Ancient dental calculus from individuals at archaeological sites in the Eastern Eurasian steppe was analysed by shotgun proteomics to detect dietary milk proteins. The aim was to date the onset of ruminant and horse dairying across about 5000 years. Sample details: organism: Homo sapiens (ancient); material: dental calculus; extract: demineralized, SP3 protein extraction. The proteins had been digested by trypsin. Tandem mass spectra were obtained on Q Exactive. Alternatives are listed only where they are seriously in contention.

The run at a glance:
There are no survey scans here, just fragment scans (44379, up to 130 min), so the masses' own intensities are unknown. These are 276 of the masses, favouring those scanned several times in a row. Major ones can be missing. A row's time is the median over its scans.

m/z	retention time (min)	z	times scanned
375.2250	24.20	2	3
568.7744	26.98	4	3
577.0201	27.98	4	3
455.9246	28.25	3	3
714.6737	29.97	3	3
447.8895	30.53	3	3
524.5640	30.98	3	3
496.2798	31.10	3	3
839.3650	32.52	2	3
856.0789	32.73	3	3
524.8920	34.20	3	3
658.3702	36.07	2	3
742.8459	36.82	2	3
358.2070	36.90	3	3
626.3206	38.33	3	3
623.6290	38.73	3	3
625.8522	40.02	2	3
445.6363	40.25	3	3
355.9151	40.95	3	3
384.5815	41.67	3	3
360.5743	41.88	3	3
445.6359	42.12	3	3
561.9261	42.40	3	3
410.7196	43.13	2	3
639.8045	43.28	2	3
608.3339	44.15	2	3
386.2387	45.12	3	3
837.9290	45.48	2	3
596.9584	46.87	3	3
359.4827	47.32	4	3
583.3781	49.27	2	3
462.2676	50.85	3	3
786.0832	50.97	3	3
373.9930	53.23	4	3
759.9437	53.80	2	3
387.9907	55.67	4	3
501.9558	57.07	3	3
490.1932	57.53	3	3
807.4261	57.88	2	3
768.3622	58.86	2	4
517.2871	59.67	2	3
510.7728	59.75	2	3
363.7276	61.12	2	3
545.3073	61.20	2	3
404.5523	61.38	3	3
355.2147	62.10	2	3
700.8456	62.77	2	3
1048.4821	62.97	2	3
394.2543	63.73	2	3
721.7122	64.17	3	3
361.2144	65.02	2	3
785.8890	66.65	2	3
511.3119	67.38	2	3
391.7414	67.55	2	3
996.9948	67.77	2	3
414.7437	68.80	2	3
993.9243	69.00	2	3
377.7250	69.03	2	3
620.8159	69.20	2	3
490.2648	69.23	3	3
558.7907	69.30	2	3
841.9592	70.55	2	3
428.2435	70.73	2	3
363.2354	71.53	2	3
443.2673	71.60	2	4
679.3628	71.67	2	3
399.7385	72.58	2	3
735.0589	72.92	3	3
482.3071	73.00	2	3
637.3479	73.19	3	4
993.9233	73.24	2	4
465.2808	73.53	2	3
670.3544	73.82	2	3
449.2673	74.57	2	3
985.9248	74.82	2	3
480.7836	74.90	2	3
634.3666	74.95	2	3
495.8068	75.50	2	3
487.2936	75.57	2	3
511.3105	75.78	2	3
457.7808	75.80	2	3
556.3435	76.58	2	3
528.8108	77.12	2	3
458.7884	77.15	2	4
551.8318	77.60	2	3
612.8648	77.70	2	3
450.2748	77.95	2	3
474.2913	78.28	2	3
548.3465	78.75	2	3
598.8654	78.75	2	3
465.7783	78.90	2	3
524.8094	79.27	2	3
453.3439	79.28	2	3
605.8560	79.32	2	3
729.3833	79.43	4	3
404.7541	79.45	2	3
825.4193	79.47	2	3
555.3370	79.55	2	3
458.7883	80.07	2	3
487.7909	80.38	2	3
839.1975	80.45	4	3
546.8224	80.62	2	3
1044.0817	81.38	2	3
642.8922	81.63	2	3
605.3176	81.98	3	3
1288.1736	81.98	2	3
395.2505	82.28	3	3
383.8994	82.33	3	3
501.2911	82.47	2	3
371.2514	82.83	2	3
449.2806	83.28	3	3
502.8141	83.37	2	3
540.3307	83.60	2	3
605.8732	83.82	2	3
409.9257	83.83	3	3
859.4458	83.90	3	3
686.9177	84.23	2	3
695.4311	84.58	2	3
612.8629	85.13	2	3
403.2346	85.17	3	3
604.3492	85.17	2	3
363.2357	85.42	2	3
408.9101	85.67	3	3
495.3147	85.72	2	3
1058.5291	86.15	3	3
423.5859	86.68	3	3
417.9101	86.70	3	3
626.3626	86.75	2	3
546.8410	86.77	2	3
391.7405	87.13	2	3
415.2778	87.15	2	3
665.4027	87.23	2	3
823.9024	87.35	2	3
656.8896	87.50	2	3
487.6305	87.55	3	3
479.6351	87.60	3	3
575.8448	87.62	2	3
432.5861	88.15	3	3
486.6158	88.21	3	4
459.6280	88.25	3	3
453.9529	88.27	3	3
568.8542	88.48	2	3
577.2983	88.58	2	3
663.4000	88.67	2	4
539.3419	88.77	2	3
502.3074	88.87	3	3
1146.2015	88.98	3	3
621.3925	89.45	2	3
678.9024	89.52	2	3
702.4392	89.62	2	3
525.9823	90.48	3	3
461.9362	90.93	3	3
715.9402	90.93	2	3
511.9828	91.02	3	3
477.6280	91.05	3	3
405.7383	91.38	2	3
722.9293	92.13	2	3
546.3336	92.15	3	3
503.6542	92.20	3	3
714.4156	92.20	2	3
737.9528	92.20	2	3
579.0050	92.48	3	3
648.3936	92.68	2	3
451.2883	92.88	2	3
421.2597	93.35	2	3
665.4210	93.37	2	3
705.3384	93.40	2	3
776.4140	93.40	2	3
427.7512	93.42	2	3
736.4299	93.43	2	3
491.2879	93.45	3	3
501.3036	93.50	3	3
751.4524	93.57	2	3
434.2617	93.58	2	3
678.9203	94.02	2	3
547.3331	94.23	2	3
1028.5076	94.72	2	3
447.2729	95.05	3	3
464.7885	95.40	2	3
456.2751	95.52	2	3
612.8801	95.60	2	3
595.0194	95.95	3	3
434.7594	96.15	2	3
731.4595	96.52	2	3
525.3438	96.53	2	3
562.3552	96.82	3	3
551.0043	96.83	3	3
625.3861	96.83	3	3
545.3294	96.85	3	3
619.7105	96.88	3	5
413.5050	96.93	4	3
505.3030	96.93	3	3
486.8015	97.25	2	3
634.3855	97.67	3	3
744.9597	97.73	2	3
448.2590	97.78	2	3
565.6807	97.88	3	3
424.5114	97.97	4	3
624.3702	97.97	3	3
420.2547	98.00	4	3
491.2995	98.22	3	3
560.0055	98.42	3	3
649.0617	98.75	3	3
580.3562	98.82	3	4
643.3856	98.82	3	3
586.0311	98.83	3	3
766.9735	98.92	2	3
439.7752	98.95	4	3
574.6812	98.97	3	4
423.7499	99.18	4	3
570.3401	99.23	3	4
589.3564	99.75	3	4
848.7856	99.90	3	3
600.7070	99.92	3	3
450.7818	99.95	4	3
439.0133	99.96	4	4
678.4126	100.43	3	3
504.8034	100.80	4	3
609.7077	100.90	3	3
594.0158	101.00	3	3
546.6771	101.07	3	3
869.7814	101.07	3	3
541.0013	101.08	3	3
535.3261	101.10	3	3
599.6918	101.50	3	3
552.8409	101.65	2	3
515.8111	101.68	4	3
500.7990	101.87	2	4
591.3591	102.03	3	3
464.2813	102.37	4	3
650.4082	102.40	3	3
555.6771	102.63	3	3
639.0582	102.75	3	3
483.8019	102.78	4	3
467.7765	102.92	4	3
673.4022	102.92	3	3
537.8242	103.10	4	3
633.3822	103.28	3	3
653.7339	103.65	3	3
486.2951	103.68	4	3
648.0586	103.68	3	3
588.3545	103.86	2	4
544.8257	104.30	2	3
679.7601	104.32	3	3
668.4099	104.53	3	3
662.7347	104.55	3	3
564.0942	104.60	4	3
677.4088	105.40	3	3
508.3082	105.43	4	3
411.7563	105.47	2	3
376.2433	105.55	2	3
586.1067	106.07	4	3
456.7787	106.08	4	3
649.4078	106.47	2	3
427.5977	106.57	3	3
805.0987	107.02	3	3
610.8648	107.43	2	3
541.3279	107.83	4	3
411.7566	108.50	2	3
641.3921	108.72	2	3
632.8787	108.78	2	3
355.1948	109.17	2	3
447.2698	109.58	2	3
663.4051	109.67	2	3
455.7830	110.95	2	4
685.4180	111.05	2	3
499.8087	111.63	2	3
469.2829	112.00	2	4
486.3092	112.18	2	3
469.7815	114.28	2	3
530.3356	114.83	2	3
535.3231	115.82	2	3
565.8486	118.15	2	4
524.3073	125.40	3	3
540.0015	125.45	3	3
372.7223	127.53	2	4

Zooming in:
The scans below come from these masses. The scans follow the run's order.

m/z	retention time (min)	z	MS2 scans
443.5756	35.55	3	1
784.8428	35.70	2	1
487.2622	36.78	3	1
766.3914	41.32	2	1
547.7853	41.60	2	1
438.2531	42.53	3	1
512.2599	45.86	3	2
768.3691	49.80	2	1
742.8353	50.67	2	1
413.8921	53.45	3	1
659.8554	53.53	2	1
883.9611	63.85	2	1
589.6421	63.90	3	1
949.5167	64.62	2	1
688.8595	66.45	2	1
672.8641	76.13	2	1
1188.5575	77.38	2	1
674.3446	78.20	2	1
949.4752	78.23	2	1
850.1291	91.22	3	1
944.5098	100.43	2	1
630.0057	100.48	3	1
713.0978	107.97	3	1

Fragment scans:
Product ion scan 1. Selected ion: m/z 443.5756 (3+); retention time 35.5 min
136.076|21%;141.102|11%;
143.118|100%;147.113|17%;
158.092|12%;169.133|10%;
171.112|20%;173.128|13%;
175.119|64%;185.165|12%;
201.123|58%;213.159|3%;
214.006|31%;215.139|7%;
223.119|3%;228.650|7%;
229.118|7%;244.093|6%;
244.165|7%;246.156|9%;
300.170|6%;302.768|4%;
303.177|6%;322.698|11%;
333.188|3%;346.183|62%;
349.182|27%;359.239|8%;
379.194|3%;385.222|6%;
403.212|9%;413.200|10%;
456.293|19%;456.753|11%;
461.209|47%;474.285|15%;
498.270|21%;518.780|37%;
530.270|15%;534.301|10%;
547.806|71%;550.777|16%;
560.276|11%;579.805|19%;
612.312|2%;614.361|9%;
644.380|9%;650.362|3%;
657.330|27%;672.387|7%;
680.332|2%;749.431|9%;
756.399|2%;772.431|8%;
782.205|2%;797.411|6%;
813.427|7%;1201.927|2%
Rank 1: GIVM(ox)RVPVDGGGR
Probability correct: 99%
Peak annotations:
m/z 143.12: a(2)
m/z 158.09: y(1)-NH3
m/z 171.11: b(2)
m/z 175.12: y(1)
m/z 185.17: internal-IV-CO
m/z 213.16: internal-IV
m/z 346.18: y(4)
m/z 385.22: b(7)++
m/z 403.21: internal-VM(ox)R
m/z 456.75: y(9)++
m/z 461.21: y(5)
m/z 498.27: y(10)-CH4SO++
m/z 530.27: y(10)++
m/z 547.81: y(11)-CH4SO++
m/z 560.28: y(6)
m/z 579.81: y(11)++
m/z 657.33: y(7)
m/z 672.39: b(6)
m/z 756.40: y(8)

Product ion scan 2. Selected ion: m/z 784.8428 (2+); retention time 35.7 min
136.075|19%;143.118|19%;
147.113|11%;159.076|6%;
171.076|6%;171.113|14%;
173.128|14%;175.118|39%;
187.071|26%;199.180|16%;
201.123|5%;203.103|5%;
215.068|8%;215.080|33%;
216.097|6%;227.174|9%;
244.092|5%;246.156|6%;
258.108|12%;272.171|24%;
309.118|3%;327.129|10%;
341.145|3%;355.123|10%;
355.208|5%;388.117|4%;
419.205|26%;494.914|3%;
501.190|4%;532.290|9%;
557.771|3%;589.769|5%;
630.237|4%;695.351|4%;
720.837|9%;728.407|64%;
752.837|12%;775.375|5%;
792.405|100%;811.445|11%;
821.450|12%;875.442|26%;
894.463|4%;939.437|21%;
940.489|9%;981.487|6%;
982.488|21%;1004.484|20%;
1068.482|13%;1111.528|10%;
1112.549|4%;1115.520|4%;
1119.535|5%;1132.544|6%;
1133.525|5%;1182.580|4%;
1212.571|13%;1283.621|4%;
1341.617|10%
Rank 1: ADGEQEM(ox)PYIM(ox)PR
Probability correct: 99%
Peak annotations:
m/z 136.08: imm Y
m/z 159.08: a(2)
m/z 175.12: y(1)
m/z 187.07: b(2)
m/z 216.10: a(3)
m/z 244.09: b(3)
m/z 258.11: internal-EQ
m/z 272.17: y(2)
m/z 355.12: b(4)-H2O
m/z 355.21: y(3)-CH4SO
m/z 419.21: y(3)
m/z 501.19: b(5)
m/z 532.29: y(4)
m/z 589.77: y(9)-H2O++
m/z 630.24: b(6)
m/z 695.35: y(5)
m/z 728.41: y(6)-CH4SO
m/z 752.84: prec-CH4SO++
m/z 775.38: y(6)-NH3
m/z 792.41: y(6)
m/z 875.44: y(7)-CH4SO
m/z 939.44: y(7)
m/z 1004.48: y(8)-CH4SO
m/z 1068.48: y(8)
m/z 1132.54: y(9)-CH4SO

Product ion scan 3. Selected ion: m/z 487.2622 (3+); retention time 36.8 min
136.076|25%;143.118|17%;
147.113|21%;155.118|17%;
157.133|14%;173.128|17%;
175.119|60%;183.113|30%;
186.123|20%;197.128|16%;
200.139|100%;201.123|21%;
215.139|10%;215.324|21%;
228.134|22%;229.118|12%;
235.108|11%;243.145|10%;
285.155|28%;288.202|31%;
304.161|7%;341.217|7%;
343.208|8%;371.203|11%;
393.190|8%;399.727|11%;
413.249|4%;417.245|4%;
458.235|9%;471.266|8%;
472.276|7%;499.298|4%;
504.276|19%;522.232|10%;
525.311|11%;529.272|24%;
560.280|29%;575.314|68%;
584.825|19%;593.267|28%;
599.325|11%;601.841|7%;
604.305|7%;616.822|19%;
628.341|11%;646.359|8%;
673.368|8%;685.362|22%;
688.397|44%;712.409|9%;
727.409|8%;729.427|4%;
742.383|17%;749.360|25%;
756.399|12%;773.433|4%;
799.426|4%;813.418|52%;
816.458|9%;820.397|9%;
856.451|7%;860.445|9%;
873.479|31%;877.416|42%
Rank 1: NLLGGKGAGVAEM(ox)AR
Probability correct: 99%
Peak annotations:
m/z 175.12: y(1)
m/z 200.14: a(2)
m/z 228.13: b(2)
m/z 243.15: internal-GGK
m/z 285.16: internal-GAGV
m/z 341.22: b(3)
m/z 393.19: y(3)
m/z 458.24: y(4)-CH4SO
m/z 522.23: y(4)
m/z 529.27: y(5)-CH4SO
m/z 560.28: y(12)++
m/z 584.83: y(13)-CH4SO++
m/z 593.27: y(5)
m/z 616.82: y(13)++
m/z 628.34: y(6)-CH4SO
m/z 673.37: y(14)++
m/z 685.36: y(7)-CH4SO
m/z 749.36: y(7)
m/z 756.40: y(8)-CH4SO
m/z 813.42: y(9)-CH4SO
m/z 820.40: y(8)
m/z 877.42: y(9)

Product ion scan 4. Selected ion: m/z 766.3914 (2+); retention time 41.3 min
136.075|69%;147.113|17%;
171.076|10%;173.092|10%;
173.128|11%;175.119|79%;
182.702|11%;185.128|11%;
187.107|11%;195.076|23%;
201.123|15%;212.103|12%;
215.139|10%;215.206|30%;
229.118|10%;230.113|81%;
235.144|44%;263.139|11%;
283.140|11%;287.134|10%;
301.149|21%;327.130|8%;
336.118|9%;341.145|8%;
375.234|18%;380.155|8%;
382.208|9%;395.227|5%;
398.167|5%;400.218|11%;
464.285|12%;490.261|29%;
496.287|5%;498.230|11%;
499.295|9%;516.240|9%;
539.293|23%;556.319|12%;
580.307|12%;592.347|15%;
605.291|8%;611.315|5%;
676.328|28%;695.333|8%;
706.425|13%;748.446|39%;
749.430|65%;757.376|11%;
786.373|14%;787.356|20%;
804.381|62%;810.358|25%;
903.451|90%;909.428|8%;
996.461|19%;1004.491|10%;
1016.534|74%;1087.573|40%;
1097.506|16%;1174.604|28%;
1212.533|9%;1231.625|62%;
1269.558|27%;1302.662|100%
Rank 1: TQAGSALVQADDTVR
Probability correct: 99%
Peak annotations:
m/z 173.13: internal-TV-CO
m/z 175.12: y(1)
m/z 185.13: internal-AL
m/z 201.12: internal-TV
m/z 212.10: b(2)-H2O
m/z 230.11: b(2)
m/z 283.14: b(3)-H2O
m/z 287.13: internal-AGSA
m/z 301.15: b(3)
m/z 341.15: b(4)-NH3
m/z 375.23: y(3)
m/z 490.26: y(4)
m/z 498.23: b(6)-H2O
m/z 516.24: b(6)
m/z 605.29: y(5)
m/z 611.32: b(7)-H2O
m/z 676.33: y(6)
m/z 757.38: prec-H2O++
m/z 786.37: y(7)-H2O
m/z 787.36: y(7)-NH3
m/z 804.38: y(7)
m/z 903.45: y(8)
m/z 1016.53: y(9)
m/z 1087.57: y(10)
m/z 1174.60: y(11)
m/z 1231.63: y(12)
m/z 1302.66: y(13)

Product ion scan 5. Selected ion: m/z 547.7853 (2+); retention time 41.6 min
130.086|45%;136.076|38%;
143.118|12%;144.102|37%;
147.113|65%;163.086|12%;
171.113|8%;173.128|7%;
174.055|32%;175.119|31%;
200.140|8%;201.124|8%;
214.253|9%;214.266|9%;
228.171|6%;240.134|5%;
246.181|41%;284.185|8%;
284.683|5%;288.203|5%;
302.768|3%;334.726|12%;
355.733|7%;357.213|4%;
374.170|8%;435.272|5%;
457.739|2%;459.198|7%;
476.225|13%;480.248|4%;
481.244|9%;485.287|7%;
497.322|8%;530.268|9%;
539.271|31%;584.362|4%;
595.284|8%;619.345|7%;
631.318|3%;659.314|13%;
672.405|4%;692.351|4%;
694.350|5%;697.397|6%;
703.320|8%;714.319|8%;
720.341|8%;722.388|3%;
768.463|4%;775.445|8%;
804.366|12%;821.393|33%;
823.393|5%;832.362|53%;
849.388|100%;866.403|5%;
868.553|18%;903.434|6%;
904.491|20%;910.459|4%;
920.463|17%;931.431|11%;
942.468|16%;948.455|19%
Rank 1: W(kyn)ERPFEVK
Probability correct: 90%
Peak annotations:
m/z 130.09: y(1)-NH3
m/z 147.11: y(1)
m/z 163.09: a(1)
m/z 228.17: y(2)-H2O
m/z 246.18: y(2)
m/z 357.21: y(3)-H2O
m/z 374.17: internal-PFE
m/z 459.20: b(3)-NH3
m/z 476.23: b(3)
m/z 530.27: internal-ERPF
m/z 539.27: prec-NH3++
m/z 619.35: y(5)
m/z 692.35: a(5)
m/z 703.32: b(5)-NH3
m/z 720.34: b(5)
m/z 775.45: y(6)
m/z 821.39: a(6)
m/z 832.36: b(6)-NH3
m/z 849.39: b(6)
m/z 904.49: y(7)
m/z 920.46: a(7)
m/z 931.43: b(7)-NH3
m/z 948.46: b(7)

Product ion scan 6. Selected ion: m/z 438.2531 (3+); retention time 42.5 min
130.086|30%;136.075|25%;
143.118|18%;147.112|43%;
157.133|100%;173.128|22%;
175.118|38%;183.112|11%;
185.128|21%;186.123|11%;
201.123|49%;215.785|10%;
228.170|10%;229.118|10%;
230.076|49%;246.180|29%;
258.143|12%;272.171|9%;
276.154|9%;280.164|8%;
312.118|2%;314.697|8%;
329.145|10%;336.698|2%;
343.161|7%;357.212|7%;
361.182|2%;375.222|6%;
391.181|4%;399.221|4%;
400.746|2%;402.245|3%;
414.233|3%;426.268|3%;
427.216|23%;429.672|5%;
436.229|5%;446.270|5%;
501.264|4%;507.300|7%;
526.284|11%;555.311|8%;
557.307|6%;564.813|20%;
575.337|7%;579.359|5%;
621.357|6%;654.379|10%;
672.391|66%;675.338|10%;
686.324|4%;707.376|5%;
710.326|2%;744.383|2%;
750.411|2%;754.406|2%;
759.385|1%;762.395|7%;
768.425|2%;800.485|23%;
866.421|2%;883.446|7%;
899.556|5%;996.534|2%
Rank 1: ALDNVKPSIEVK
Probability correct: 99%
Peak annotations:
m/z 130.09: y(1)-NH3
m/z 147.11: y(1)
m/z 157.13: a(2)
m/z 173.13: internal-SI-CO
m/z 183.11: internal-SI-H2O
m/z 185.13: b(2)
m/z 201.12: internal-SI
m/z 228.17: y(2)-H2O
m/z 229.12: internal-LD
m/z 230.08: internal-DN
m/z 246.18: y(2)
m/z 329.15: internal-DNV
m/z 336.70: y(6)++
m/z 343.16: internal-LDN
m/z 357.21: y(3)-H2O
m/z 375.22: y(3)
m/z 400.75: y(7)++
m/z 426.27: internal-KPSI
m/z 427.22: internal-PSIE
m/z 507.30: y(9)++
m/z 526.28: internal-PSIEV
m/z 564.81: y(10)++
m/z 575.34: y(5)
m/z 621.36: y(11)++
m/z 654.38: y(6)-H2O
m/z 672.39: y(6)
m/z 800.49: y(7)
m/z 899.56: y(8)

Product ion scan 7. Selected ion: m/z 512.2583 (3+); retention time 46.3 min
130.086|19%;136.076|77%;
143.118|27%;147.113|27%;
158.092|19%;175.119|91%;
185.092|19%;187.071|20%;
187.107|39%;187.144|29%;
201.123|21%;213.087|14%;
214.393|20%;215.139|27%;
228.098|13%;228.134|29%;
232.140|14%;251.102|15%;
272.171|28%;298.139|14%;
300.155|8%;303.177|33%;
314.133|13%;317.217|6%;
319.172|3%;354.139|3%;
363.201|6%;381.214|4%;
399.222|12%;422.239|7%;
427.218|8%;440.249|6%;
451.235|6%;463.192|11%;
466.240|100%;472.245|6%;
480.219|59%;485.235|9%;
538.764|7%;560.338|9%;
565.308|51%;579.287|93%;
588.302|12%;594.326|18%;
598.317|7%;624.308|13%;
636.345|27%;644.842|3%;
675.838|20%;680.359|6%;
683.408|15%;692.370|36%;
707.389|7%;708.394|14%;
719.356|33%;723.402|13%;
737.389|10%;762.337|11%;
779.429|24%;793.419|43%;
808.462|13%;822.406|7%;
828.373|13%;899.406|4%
Rank 1: IEQNLDDAAVYAGR
Probability correct: 99%
Peak annotations:
m/z 136.08: imm Y
m/z 158.09: y(1)-NH3
m/z 175.12: y(1)
m/z 215.14: a(2)
m/z 232.14: y(2)
m/z 303.18: y(3)
m/z 466.24: y(4)
m/z 485.24: b(4)
m/z 565.31: y(5)
m/z 598.32: b(5)
m/z 636.35: y(6)
m/z 822.41: y(8)
m/z 828.37: b(7)
m/z 899.41: b(8)

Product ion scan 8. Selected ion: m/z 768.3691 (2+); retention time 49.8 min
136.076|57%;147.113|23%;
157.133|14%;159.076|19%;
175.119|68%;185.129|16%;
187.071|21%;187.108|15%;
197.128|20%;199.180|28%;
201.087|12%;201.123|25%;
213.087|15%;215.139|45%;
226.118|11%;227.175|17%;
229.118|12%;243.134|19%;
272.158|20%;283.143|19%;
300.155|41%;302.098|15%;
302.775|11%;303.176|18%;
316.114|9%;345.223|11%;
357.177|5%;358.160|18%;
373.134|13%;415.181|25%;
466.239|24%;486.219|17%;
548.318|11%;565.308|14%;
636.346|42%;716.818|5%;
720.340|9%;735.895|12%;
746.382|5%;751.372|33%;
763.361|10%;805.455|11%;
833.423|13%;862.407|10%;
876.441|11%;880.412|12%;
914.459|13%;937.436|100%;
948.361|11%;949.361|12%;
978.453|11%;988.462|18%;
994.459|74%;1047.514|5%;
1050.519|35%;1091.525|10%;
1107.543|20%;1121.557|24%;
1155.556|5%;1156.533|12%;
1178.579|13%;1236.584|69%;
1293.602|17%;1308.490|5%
Relative to scan 7, this peptide measures about 0.97 Da heavier. Shared peaks include scan 7's y(1), y(3), y(4), y(5) and y(6).
Rank 1: IEQN(deam)LDDAAVYAGR
Probability correct: 55%
Not ruled out: IEQ(deam)NLDDAAVYAGR, probability 40%
These differ only in where the modification sits.
Peak annotations, taking the likeliest candidate:
m/z 136.08: imm Y
m/z 175.12: y(1)
m/z 215.14: a(2)
m/z 243.13: b(2)
m/z 302.10: internal-DDA
m/z 303.18: y(3)
m/z 357.18: internal-QN(deam)L
m/z 373.13: internal-EQN(deam)
m/z 415.18: internal-LDDA
m/z 466.24: y(4)
m/z 486.22: b(4)
m/z 565.31: y(5)
m/z 636.35: y(6)
m/z 937.44: y(9)
m/z 1050.52: y(10)
m/z 1293.60: y(12)

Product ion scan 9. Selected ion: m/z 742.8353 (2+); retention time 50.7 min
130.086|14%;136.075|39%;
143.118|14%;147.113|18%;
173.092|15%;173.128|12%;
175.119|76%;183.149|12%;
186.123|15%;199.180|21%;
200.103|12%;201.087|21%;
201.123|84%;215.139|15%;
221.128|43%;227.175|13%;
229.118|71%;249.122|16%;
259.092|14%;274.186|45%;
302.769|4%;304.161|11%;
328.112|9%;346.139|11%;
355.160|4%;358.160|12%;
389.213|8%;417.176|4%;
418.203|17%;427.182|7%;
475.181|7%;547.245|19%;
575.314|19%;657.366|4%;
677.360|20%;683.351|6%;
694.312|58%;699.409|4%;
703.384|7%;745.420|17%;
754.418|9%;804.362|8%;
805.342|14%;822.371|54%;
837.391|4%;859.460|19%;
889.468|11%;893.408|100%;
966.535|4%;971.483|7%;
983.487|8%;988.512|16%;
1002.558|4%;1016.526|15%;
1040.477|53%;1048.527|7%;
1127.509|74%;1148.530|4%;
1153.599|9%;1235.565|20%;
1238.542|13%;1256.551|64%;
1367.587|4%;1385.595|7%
Rank 1: VEESFAQFENER
Probability correct: 99%
Peak annotations:
m/z 175.12: y(1)
m/z 200.10: internal-AQ
m/z 201.12: a(2)
m/z 229.12: b(2)
m/z 259.09: internal-EE
m/z 304.16: y(2)
m/z 358.16: b(3)
m/z 418.20: y(3)
m/z 427.18: b(4)-H2O
m/z 547.25: y(4)
m/z 694.31: y(5)
m/z 804.36: y(6)-H2O
m/z 805.34: y(6)-NH3
m/z 822.37: y(6)
m/z 893.41: y(7)
m/z 1040.48: y(8)
m/z 1127.51: y(9)
m/z 1238.54: y(10)-H2O
m/z 1256.55: y(10)
m/z 1367.59: y(11)-H2O
m/z 1385.60: y(11)

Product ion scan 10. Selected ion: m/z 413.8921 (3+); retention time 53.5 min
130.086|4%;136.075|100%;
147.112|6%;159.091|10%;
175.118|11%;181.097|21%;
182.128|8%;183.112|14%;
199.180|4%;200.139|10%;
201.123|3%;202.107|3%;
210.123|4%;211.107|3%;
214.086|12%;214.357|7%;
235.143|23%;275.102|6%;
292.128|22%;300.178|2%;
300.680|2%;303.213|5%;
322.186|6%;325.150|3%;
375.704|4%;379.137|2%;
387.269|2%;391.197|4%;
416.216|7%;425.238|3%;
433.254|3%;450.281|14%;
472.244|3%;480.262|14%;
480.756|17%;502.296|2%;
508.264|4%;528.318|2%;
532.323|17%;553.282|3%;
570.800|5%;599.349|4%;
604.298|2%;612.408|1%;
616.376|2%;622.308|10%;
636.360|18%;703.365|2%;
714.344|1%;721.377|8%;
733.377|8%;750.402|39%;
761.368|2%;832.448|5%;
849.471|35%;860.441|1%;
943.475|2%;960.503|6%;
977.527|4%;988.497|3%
Rank 1: VYQVNWFRK
Probability correct: 99%
Peak annotations:
m/z 130.09: y(1)-NH3
m/z 136.08: imm Y
m/z 147.11: y(1)
m/z 159.09: imm W
m/z 235.14: a(2)
m/z 292.13: internal-YQ
m/z 303.21: y(2)
m/z 375.70: y(5)++
m/z 391.20: b(3)
m/z 425.24: y(6)++
m/z 433.25: y(3)-NH3
m/z 450.28: y(3)
m/z 480.76: y(7)-NH3++
m/z 570.80: y(8)++
m/z 604.30: internal-NWFR
m/z 636.36: y(4)
m/z 733.38: y(5)-NH3
m/z 750.40: y(5)
m/z 832.45: y(6)-NH3
m/z 849.47: y(6)
m/z 960.50: y(7)-NH3
m/z 977.53: y(7)

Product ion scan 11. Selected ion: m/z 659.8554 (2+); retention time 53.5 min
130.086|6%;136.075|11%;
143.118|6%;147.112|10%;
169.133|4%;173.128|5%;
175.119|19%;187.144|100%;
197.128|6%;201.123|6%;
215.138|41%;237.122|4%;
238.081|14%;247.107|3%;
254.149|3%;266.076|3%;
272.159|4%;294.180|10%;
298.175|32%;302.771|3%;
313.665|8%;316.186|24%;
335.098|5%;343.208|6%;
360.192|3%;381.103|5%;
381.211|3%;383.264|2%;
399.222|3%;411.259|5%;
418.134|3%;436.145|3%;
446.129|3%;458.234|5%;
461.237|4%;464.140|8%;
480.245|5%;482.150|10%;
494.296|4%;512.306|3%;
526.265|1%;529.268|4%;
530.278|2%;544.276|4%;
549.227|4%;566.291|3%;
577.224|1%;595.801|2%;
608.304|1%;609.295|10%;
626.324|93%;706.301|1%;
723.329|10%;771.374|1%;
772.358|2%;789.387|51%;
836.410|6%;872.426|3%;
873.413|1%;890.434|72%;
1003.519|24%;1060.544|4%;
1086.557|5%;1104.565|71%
Rank 1: TITITYPADPAR
Probability correct: 99%
Peak annotations:
m/z 136.08: imm Y
m/z 175.12: y(1)
m/z 187.14: a(2)
m/z 197.13: b(2)-H2O
m/z 215.14: b(2)
m/z 298.18: b(3)-H2O
m/z 313.67: y(6)++
m/z 316.19: b(3)
m/z 343.21: y(3)
m/z 411.26: b(4)-H2O
m/z 458.23: y(4)
m/z 512.31: b(5)-H2O
m/z 529.27: y(5)
m/z 544.28: y(10)-NH3++
m/z 609.30: y(6)-NH3
m/z 626.32: y(6)
m/z 771.37: y(7)-H2O
m/z 772.36: y(7)-NH3
m/z 789.39: y(7)
m/z 872.43: y(8)-H2O
m/z 873.41: y(8)-NH3
m/z 890.43: y(8)
m/z 1003.52: y(9)
m/z 1086.56: y(10)-H2O
m/z 1104.57: y(10)

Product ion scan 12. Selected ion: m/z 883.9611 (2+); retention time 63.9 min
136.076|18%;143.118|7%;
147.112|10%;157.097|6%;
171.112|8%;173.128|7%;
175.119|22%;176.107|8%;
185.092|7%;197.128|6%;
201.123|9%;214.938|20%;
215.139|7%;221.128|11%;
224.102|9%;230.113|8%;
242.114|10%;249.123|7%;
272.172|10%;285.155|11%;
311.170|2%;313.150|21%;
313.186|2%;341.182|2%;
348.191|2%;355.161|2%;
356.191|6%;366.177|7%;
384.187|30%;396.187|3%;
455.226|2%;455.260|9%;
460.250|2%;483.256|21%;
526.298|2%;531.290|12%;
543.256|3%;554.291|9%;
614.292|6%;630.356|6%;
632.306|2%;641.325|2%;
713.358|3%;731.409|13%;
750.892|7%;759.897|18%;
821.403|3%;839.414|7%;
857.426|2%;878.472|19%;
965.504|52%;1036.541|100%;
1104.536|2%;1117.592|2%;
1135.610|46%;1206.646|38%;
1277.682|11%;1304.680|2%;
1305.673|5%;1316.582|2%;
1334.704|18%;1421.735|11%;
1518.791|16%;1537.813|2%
Rank 1: FTPSGAAVASFTVASTPR
Probability correct: 99%
Peak annotations:
m/z 143.12: internal-AV-CO
m/z 157.10: internal-PS-CO
m/z 171.11: internal-AV
m/z 173.13: internal-TV-CO
m/z 175.12: y(1)
m/z 185.09: internal-PS
m/z 201.12: internal-TV
m/z 221.13: a(2)
m/z 224.10: internal-PSG-H2O
m/z 242.11: internal-PSG
m/z 249.12: b(2)
m/z 272.17: y(2)
m/z 313.15: internal-PSGA
m/z 313.19: internal-AAVA
m/z 348.19: internal-FTV
m/z 356.19: y(3)-NH3
m/z 384.19: internal-PSGAA
m/z 460.25: y(4)
m/z 483.26: y(9)++
m/z 531.29: y(5)
m/z 543.26: b(6)-H2O
m/z 614.29: b(7)-H2O
m/z 630.36: y(6)
m/z 632.31: b(7)
m/z 713.36: b(8)-H2O
m/z 731.41: y(7)
m/z 750.89: y(16)-H2O++
m/z 759.90: y(16)++
m/z 878.47: y(8)
m/z 965.50: y(9)
m/z 1036.54: y(10)
m/z 1117.59: y(11)-H2O
m/z 1135.61: y(11)
m/z 1206.65: y(12)
m/z 1277.68: y(13)
m/z 1334.70: y(14)
m/z 1421.74: y(15)
m/z 1518.79: y(16)

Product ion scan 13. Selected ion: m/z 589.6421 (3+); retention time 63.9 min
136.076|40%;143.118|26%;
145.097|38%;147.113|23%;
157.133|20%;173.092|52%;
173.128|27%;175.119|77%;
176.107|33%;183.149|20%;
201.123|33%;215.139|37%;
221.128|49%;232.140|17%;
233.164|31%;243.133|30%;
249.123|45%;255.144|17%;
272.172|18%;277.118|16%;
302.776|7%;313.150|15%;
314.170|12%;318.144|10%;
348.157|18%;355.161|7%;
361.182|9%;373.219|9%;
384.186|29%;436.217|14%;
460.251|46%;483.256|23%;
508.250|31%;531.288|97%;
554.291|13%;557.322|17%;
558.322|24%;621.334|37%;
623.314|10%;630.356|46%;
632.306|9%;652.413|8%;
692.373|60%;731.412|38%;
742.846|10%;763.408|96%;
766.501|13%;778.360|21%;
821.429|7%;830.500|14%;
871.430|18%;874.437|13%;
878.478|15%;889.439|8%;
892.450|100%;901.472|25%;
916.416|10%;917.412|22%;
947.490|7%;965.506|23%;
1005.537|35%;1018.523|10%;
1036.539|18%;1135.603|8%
Same neutral mass as scan 12, at another charge and at about the same time. The peaks in common include that scan's y(4), y(5), y(6), y(8), y(9), y(9)++, y(10) and y(11).
Rank 1: FTPSGAAVASFTVASTPR
Probability correct: 99%
Peak annotations:
m/z 175.12: y(1)
m/z 221.13: a(2)
m/z 249.12: b(2)
m/z 255.14: y(2)-NH3
m/z 272.17: y(2)
m/z 313.15: internal-PSGA
m/z 373.22: y(3)
m/z 384.19: internal-PSGAA
m/z 460.25: y(4)
m/z 483.26: y(9)++
m/z 531.29: y(5)
m/z 630.36: y(6)
m/z 632.31: b(7)
m/z 871.43: b(10)-H2O
m/z 878.48: y(8)
m/z 889.44: b(10)
m/z 947.49: y(9)-H2O
m/z 965.51: y(9)
m/z 1018.52: y(10)-H2O
m/z 1036.54: y(10)
m/z 1135.60: y(11)

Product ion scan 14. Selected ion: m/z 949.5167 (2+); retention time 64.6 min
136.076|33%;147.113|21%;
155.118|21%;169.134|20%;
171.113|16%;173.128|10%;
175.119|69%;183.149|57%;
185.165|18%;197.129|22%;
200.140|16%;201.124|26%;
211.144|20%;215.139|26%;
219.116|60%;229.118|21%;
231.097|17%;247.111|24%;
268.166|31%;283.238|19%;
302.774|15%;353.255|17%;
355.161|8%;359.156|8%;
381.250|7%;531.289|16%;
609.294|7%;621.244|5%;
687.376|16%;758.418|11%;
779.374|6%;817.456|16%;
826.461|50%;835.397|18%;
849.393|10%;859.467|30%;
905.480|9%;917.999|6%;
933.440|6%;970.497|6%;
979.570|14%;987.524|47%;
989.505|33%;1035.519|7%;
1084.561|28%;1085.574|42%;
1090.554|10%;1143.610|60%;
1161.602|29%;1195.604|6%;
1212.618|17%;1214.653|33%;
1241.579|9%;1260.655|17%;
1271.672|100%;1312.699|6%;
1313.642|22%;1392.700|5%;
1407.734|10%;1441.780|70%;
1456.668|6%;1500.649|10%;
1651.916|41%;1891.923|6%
Rank 1: M(ox)VPIGLGAGVQTAGVEINR
Probability correct: 99%
Peak annotations:
m/z 169.13: internal-VP-CO
m/z 171.11: internal-IG
m/z 175.12: y(1)
m/z 183.15: internal-PI-CO
m/z 197.13: internal-VP
m/z 201.12: internal-VE-CO
m/z 211.14: internal-PI
m/z 219.12: a(2)
m/z 229.12: internal-VE
m/z 247.11: b(2)
m/z 268.17: internal-PIG
m/z 381.25: internal-PIGL
m/z 531.29: y(4)
m/z 687.38: y(6)
m/z 758.42: y(7)
m/z 817.46: y(17)-H2O++
m/z 826.46: y(17)++
m/z 859.47: y(8)
m/z 970.50: y(9)-NH3
m/z 987.52: y(9)
m/z 1143.61: y(11)
m/z 1214.65: y(12)
m/z 1271.67: y(13)
m/z 1441.78: y(15)
m/z 1651.92: y(17)

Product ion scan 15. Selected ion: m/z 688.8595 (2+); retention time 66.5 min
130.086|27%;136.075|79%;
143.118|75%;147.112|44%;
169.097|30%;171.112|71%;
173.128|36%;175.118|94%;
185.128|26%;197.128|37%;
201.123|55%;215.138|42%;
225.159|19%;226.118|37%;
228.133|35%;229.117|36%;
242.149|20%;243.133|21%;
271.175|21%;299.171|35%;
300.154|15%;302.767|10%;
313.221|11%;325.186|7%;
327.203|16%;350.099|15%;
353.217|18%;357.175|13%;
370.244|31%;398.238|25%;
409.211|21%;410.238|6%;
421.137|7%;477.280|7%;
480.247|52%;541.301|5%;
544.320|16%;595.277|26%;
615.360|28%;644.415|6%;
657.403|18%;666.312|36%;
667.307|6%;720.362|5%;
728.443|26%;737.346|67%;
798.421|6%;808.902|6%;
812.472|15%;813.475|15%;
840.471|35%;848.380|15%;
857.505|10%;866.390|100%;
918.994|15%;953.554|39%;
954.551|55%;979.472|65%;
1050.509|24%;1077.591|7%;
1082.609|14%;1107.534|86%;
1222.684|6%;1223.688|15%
Rank 1: GLVGAIEAADAM(diox)VK
Probability correct: 85%
Peak annotations:
m/z 130.09: y(1)-NH3
m/z 143.12: a(2)
m/z 147.11: y(1)
m/z 171.11: b(2)
m/z 185.13: internal-AI
m/z 215.14: internal-IE-CO
m/z 228.13: internal-VGA
m/z 242.15: internal-GAI
m/z 243.13: internal-IE
m/z 327.20: b(4)
m/z 350.10: internal-DAM(diox)
m/z 370.24: a(5)
m/z 398.24: b(5)
m/z 409.21: y(3)
m/z 421.14: internal-ADAM(diox)
m/z 480.25: y(4)
m/z 595.28: y(5)
m/z 666.31: y(6)
m/z 737.35: y(7)
m/z 848.38: y(8)-H2O
m/z 866.39: y(8)
m/z 979.47: y(9)
m/z 1050.51: y(10)
m/z 1107.53: y(11)

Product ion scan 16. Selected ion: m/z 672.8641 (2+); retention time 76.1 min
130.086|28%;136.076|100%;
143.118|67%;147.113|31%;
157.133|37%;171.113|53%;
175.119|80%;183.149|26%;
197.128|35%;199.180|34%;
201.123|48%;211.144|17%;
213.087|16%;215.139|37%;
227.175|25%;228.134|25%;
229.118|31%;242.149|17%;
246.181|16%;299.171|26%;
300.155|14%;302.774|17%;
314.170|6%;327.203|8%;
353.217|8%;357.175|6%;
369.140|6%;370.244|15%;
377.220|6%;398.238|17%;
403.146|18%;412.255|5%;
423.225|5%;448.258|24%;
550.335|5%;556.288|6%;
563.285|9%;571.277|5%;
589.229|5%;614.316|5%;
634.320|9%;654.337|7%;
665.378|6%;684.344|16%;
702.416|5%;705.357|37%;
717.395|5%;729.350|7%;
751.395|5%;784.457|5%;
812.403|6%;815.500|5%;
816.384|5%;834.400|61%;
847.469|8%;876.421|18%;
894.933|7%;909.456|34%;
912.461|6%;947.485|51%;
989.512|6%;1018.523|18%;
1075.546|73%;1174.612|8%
Relative to scan 15, this peptide measures about 31.99 Da lighter. Recurring here: that scan's b(2), b(4), b(5) and y(1). Moved by the same mass: scan 15's y(3) to 377.22, y(4) to 448.26, y(5) to 563.29, y(6) to 634.32, y(7) to 705.36.
Rank 1: GLVGAIEAADAMVK
Probability correct: 99%
Peak annotations:
m/z 130.09: y(1)-NH3
m/z 143.12: a(2)
m/z 147.11: y(1)
m/z 171.11: b(2)
m/z 228.13: internal-VGA
m/z 242.15: internal-GAI
m/z 246.18: y(2)
m/z 314.17: internal-AIE
m/z 327.20: b(4)
m/z 370.24: a(5)
m/z 377.22: y(3)
m/z 398.24: b(5)
m/z 448.26: y(4)
m/z 563.29: y(5)
m/z 634.32: y(6)
m/z 705.36: y(7)
m/z 816.38: y(8)-H2O
m/z 834.40: y(8)
m/z 947.49: y(9)
m/z 1018.52: y(10)
m/z 1075.55: y(11)
m/z 1174.61: y(12)

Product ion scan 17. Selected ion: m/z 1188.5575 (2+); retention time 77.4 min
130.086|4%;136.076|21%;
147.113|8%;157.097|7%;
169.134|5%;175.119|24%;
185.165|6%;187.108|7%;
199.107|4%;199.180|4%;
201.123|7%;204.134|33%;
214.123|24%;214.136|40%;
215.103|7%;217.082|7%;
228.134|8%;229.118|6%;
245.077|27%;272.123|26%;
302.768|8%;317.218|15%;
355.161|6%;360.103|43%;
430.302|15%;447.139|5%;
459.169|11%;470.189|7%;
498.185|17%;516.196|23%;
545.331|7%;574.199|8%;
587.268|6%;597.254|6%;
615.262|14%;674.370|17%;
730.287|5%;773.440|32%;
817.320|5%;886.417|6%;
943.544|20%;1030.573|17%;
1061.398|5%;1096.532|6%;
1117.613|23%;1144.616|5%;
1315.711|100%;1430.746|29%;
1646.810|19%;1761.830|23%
Rank 1: GVDEDVDSEDPTSSGIVEDLIGK
Probability correct: 99%
Peak annotations:
m/z 130.09: y(1)-NH3
m/z 147.11: y(1)
m/z 157.10: b(2)
m/z 187.11: y(2)-NH3
m/z 199.11: internal-PT
m/z 201.12: internal-VE-CO
m/z 204.13: y(2)
m/z 215.10: internal-VD
m/z 217.08: internal-SE
m/z 229.12: internal-VE
m/z 245.08: internal-DE
m/z 272.12: b(3)
m/z 317.22: y(3)
m/z 360.10: internal-DED
m/z 430.30: y(4)
m/z 447.14: internal-DSED
m/z 459.17: internal-VDED
m/z 498.19: b(5)-H2O
m/z 516.20: b(5)
m/z 545.33: y(5)
m/z 587.27: a(6)
m/z 597.25: b(6)-H2O
m/z 615.26: b(6)
m/z 674.37: y(6)
m/z 730.29: b(7)
m/z 773.44: y(7)
m/z 817.32: b(8)
m/z 943.54: y(9)
m/z 1030.57: y(10)
m/z 1061.40: b(10)
m/z 1117.61: y(11)
m/z 1315.71: y(13)
m/z 1430.75: y(14)
m/z 1646.81: y(16)
m/z 1761.83: y(17)

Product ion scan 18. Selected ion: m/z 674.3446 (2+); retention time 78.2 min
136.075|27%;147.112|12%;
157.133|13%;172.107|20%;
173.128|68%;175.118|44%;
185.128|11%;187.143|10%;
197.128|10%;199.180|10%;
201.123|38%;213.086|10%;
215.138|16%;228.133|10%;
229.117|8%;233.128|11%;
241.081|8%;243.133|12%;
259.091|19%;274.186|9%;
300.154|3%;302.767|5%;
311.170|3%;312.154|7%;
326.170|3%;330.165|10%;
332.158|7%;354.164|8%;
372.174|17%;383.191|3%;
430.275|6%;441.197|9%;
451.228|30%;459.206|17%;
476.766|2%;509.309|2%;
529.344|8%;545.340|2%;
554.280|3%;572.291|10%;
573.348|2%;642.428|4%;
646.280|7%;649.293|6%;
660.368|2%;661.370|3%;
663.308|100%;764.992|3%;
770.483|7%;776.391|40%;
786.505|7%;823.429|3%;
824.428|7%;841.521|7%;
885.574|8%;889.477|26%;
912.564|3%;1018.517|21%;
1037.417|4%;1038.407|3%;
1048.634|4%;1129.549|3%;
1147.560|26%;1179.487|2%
Rank 1: SIEELIPDFER
Probability correct: 99%
Peak annotations:
m/z 173.13: a(2)
m/z 175.12: y(1)
m/z 201.12: b(2)
m/z 213.09: internal-PD
m/z 215.14: internal-IE-CO
m/z 241.08: internal-EE-H2O
m/z 243.13: internal-IE
m/z 259.09: internal-EE
m/z 312.15: b(3)-H2O
m/z 326.17: internal-IPD
m/z 330.17: b(3)
m/z 332.16: y(5)++
m/z 354.16: internal-IEE-H2O
m/z 372.17: internal-IEE
m/z 441.20: b(4)-H2O
m/z 451.23: y(3)
m/z 459.21: b(4)
m/z 554.28: b(5)-H2O
m/z 572.29: b(5)
m/z 646.28: y(5)-NH3
m/z 663.31: y(5)
m/z 776.39: y(6)
m/z 889.48: y(7)
m/z 1018.52: y(8)
m/z 1129.55: y(9)-H2O
m/z 1147.56: y(9)

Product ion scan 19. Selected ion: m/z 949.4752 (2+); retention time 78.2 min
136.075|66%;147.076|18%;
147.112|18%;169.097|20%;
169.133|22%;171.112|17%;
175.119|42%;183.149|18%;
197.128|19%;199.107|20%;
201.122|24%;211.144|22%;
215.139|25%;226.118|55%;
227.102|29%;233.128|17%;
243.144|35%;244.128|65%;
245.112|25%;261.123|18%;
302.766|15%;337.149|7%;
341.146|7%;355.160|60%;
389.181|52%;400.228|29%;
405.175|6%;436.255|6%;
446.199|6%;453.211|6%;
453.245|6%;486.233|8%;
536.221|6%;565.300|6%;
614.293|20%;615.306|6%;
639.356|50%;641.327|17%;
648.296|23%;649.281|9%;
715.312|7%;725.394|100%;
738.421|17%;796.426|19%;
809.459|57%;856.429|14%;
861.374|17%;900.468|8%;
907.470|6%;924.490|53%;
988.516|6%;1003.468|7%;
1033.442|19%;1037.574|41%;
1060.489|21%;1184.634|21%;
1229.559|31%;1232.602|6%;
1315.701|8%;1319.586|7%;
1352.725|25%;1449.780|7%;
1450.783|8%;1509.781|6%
Rank 1: EGFN(deam)PPAFLDAVPAAPAGR
Probability correct: 95%
Peak annotations:
m/z 175.12: y(1)
m/z 226.12: internal-PAG
m/z 400.23: y(4)
m/z 639.36: y(7)
m/z 641.33: internal-PPAFLD
m/z 725.39: y(15)++
m/z 738.42: y(8)
m/z 809.46: y(9)
m/z 856.43: y(17)++
m/z 861.37: b(8)
m/z 907.47: y(10)-NH3
m/z 924.49: y(10)
m/z 1037.57: y(11)
m/z 1184.63: y(12)
m/z 1352.73: y(14)
m/z 1449.78: y(15)
m/z 1450.78: y(15) isotope

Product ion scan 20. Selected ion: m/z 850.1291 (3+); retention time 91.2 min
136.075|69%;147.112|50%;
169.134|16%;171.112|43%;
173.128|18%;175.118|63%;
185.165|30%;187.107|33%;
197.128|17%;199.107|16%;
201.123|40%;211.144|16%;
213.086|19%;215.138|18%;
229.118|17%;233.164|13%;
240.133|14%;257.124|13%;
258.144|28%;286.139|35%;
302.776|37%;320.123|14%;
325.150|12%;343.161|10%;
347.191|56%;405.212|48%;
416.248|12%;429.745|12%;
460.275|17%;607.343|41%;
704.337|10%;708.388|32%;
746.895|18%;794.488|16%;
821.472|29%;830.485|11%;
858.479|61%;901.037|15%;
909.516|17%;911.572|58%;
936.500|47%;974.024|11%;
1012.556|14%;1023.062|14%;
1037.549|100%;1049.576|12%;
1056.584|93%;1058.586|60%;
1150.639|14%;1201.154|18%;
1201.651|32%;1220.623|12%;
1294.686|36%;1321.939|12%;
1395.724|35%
Rank 1: FDGLAVRVPTPTGSLTDLTFIAEK
Probability correct: 99%
Peak annotations:
m/z 147.11: y(1)
m/z 169.13: internal-VP-CO
m/z 171.11: internal-GL
m/z 173.13: internal-SL-CO
m/z 197.13: internal-VP
m/z 199.11: internal-PT
m/z 201.12: internal-SL
m/z 215.14: internal-LT
m/z 229.12: internal-DL
m/z 258.14: y(2)-H2O
m/z 286.14: internal-DGL
m/z 320.12: b(3)
m/z 343.16: internal-PTGS
m/z 347.19: y(3)
m/z 429.75: b(8)++
m/z 460.28: y(4)
m/z 607.34: y(5)
m/z 708.39: y(6)
m/z 746.90: y(14)++
m/z 821.47: y(7)
m/z 830.49: a(8)
m/z 858.48: b(8)
m/z 936.50: y(8)
m/z 1023.06: y(19)++
m/z 1037.55: y(9)
m/z 1049.58: y(20)-H2O++
m/z 1056.58: b(10)
m/z 1058.59: y(20)++
m/z 1150.64: y(10)
m/z 1201.15: y(23)++
m/z 1201.65: y(23)++ isotope
m/z 1294.69: y(12)
m/z 1395.72: y(13)

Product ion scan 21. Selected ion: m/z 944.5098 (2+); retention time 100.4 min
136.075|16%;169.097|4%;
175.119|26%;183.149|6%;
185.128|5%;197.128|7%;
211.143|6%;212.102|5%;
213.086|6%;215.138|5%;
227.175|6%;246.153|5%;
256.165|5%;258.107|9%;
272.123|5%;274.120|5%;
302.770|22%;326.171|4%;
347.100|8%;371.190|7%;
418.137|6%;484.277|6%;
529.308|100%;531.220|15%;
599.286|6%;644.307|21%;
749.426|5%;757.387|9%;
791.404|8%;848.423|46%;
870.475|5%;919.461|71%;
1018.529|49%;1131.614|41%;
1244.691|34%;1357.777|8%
Rank 1: LC(cam)DAALLLVAGFDPVSAR
Probability correct: 99%
Peak annotations:
m/z 175.12: y(1)
m/z 185.13: internal-AL
m/z 197.13: internal-PV
m/z 213.09: internal-DP
m/z 227.18: internal-LL
m/z 246.15: y(2)
m/z 256.17: internal-AAL
m/z 258.11: internal-DAA
m/z 274.12: b(2)
m/z 347.10: internal-C(cam)DA
m/z 371.19: internal-DAAL
m/z 418.14: internal-C(cam)DAA
m/z 529.31: y(5)
m/z 531.22: b(5)
m/z 644.31: b(6)
m/z 757.39: b(7)
m/z 791.40: y(7)
m/z 848.42: y(8)
m/z 870.48: b(8)
m/z 919.46: y(9)
m/z 1018.53: y(10)
m/z 1131.61: y(11)
m/z 1357.78: y(13)

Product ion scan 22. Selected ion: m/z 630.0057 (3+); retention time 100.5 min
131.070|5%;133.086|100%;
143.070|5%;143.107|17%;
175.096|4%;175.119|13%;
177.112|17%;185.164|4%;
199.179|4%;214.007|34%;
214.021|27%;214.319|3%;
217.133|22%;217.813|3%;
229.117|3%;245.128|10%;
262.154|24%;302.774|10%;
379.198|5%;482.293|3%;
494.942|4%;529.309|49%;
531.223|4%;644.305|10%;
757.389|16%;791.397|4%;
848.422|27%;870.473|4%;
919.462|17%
Same neutral mass as scan 21, in a different charge state and at about the same time. The peaks in common include that scan's b(6), b(7), b(8), y(1), y(5), y(7), y(8) and y(9).
Rank 1: LC(cam)DAALLLVAGFDPVSAR
Probability correct: 98%
Peak annotations:
m/z 175.12: y(1)
m/z 529.31: y(5)
m/z 531.22: b(5)
m/z 644.31: b(6)
m/z 757.39: b(7)
m/z 791.40: y(7)
m/z 848.42: y(8)
m/z 870.47: b(8)
m/z 919.46: y(9)

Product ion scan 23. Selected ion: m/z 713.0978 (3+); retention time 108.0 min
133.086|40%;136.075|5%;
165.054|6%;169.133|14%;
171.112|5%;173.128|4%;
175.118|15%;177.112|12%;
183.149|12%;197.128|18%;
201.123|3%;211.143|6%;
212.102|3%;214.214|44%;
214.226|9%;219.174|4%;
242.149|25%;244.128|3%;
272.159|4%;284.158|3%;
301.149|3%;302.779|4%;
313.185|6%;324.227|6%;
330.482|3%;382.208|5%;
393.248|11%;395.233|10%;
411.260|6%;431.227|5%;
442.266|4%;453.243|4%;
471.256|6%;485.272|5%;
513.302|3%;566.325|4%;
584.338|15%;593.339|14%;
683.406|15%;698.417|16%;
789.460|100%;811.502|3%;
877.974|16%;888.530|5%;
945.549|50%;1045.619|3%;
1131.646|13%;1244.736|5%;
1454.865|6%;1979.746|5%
Rank 1: AAVASALVPILSVGVPVYAIAR
Probability correct: 99%
Peak annotations:
m/z 136.08: imm Y
m/z 169.13: internal-VP-CO
m/z 171.11: internal-AV
m/z 173.13: internal-LS-CO
m/z 175.12: y(1)
m/z 183.15: internal-PI-CO
m/z 197.13: internal-VP
m/z 201.12: internal-LS
m/z 211.14: internal-PI
m/z 242.15: b(3)
m/z 244.13: internal-SVG
m/z 272.16: internal-SAL
m/z 313.19: b(4)
m/z 324.23: internal-PIL
m/z 382.21: b(5)-H2O
m/z 395.23: y(7)++
m/z 411.26: internal-PILS
m/z 431.23: internal-PVYA
m/z 453.24: b(6)-H2O
m/z 471.26: b(6)
m/z 566.33: y(11)++
m/z 584.34: b(7)
m/z 593.34: y(5)
m/z 683.41: b(8)
m/z 789.46: y(7)
m/z 888.53: y(8)
m/z 945.55: y(9)
m/z 1131.65: y(11)
m/z 1244.74: y(12)
m/z 1454.87: y(14)

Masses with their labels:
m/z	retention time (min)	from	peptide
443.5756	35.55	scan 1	GIVM(ox)RVPVDGGGR
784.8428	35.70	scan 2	ADGEQEM(ox)PYIM(ox)PR
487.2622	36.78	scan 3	NLLGGKGAGVAEM(ox)AR
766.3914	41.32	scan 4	TQAGSALVQADDTVR
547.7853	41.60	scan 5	W(kyn)ERPFEVK
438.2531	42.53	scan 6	ALDNVKPSIEVK
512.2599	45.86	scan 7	IEQNLDDAAVYAGR
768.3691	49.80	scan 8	IEQN(deam)LDDAAVYAGR (site uncertain)
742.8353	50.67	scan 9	VEESFAQFENER
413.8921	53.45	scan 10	VYQVNWFRK
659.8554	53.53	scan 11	TITITYPADPAR
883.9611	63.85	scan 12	FTPSGAAVASFTVASTPR
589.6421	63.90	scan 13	FTPSGAAVASFTVASTPR
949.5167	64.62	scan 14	M(ox)VPIGLGAGVQTAGVEINR
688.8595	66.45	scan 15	GLVGAIEAADAM(diox)VK
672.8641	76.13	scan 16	GLVGAIEAADAMVK
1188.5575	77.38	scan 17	GVDEDVDSEDPTSSGIVEDLIGK
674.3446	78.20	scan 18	SIEELIPDFER
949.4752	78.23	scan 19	EGFN(deam)PPAFLDAVPAAPAGR
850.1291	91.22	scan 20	FDGLAVRVPTPTGSLTDLTFIAEK
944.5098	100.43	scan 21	LC(cam)DAALLLVAGFDPVSAR
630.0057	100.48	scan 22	LC(cam)DAALLLVAGFDPVSAR
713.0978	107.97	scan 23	AAVASALVPILSVGVPVYAIAR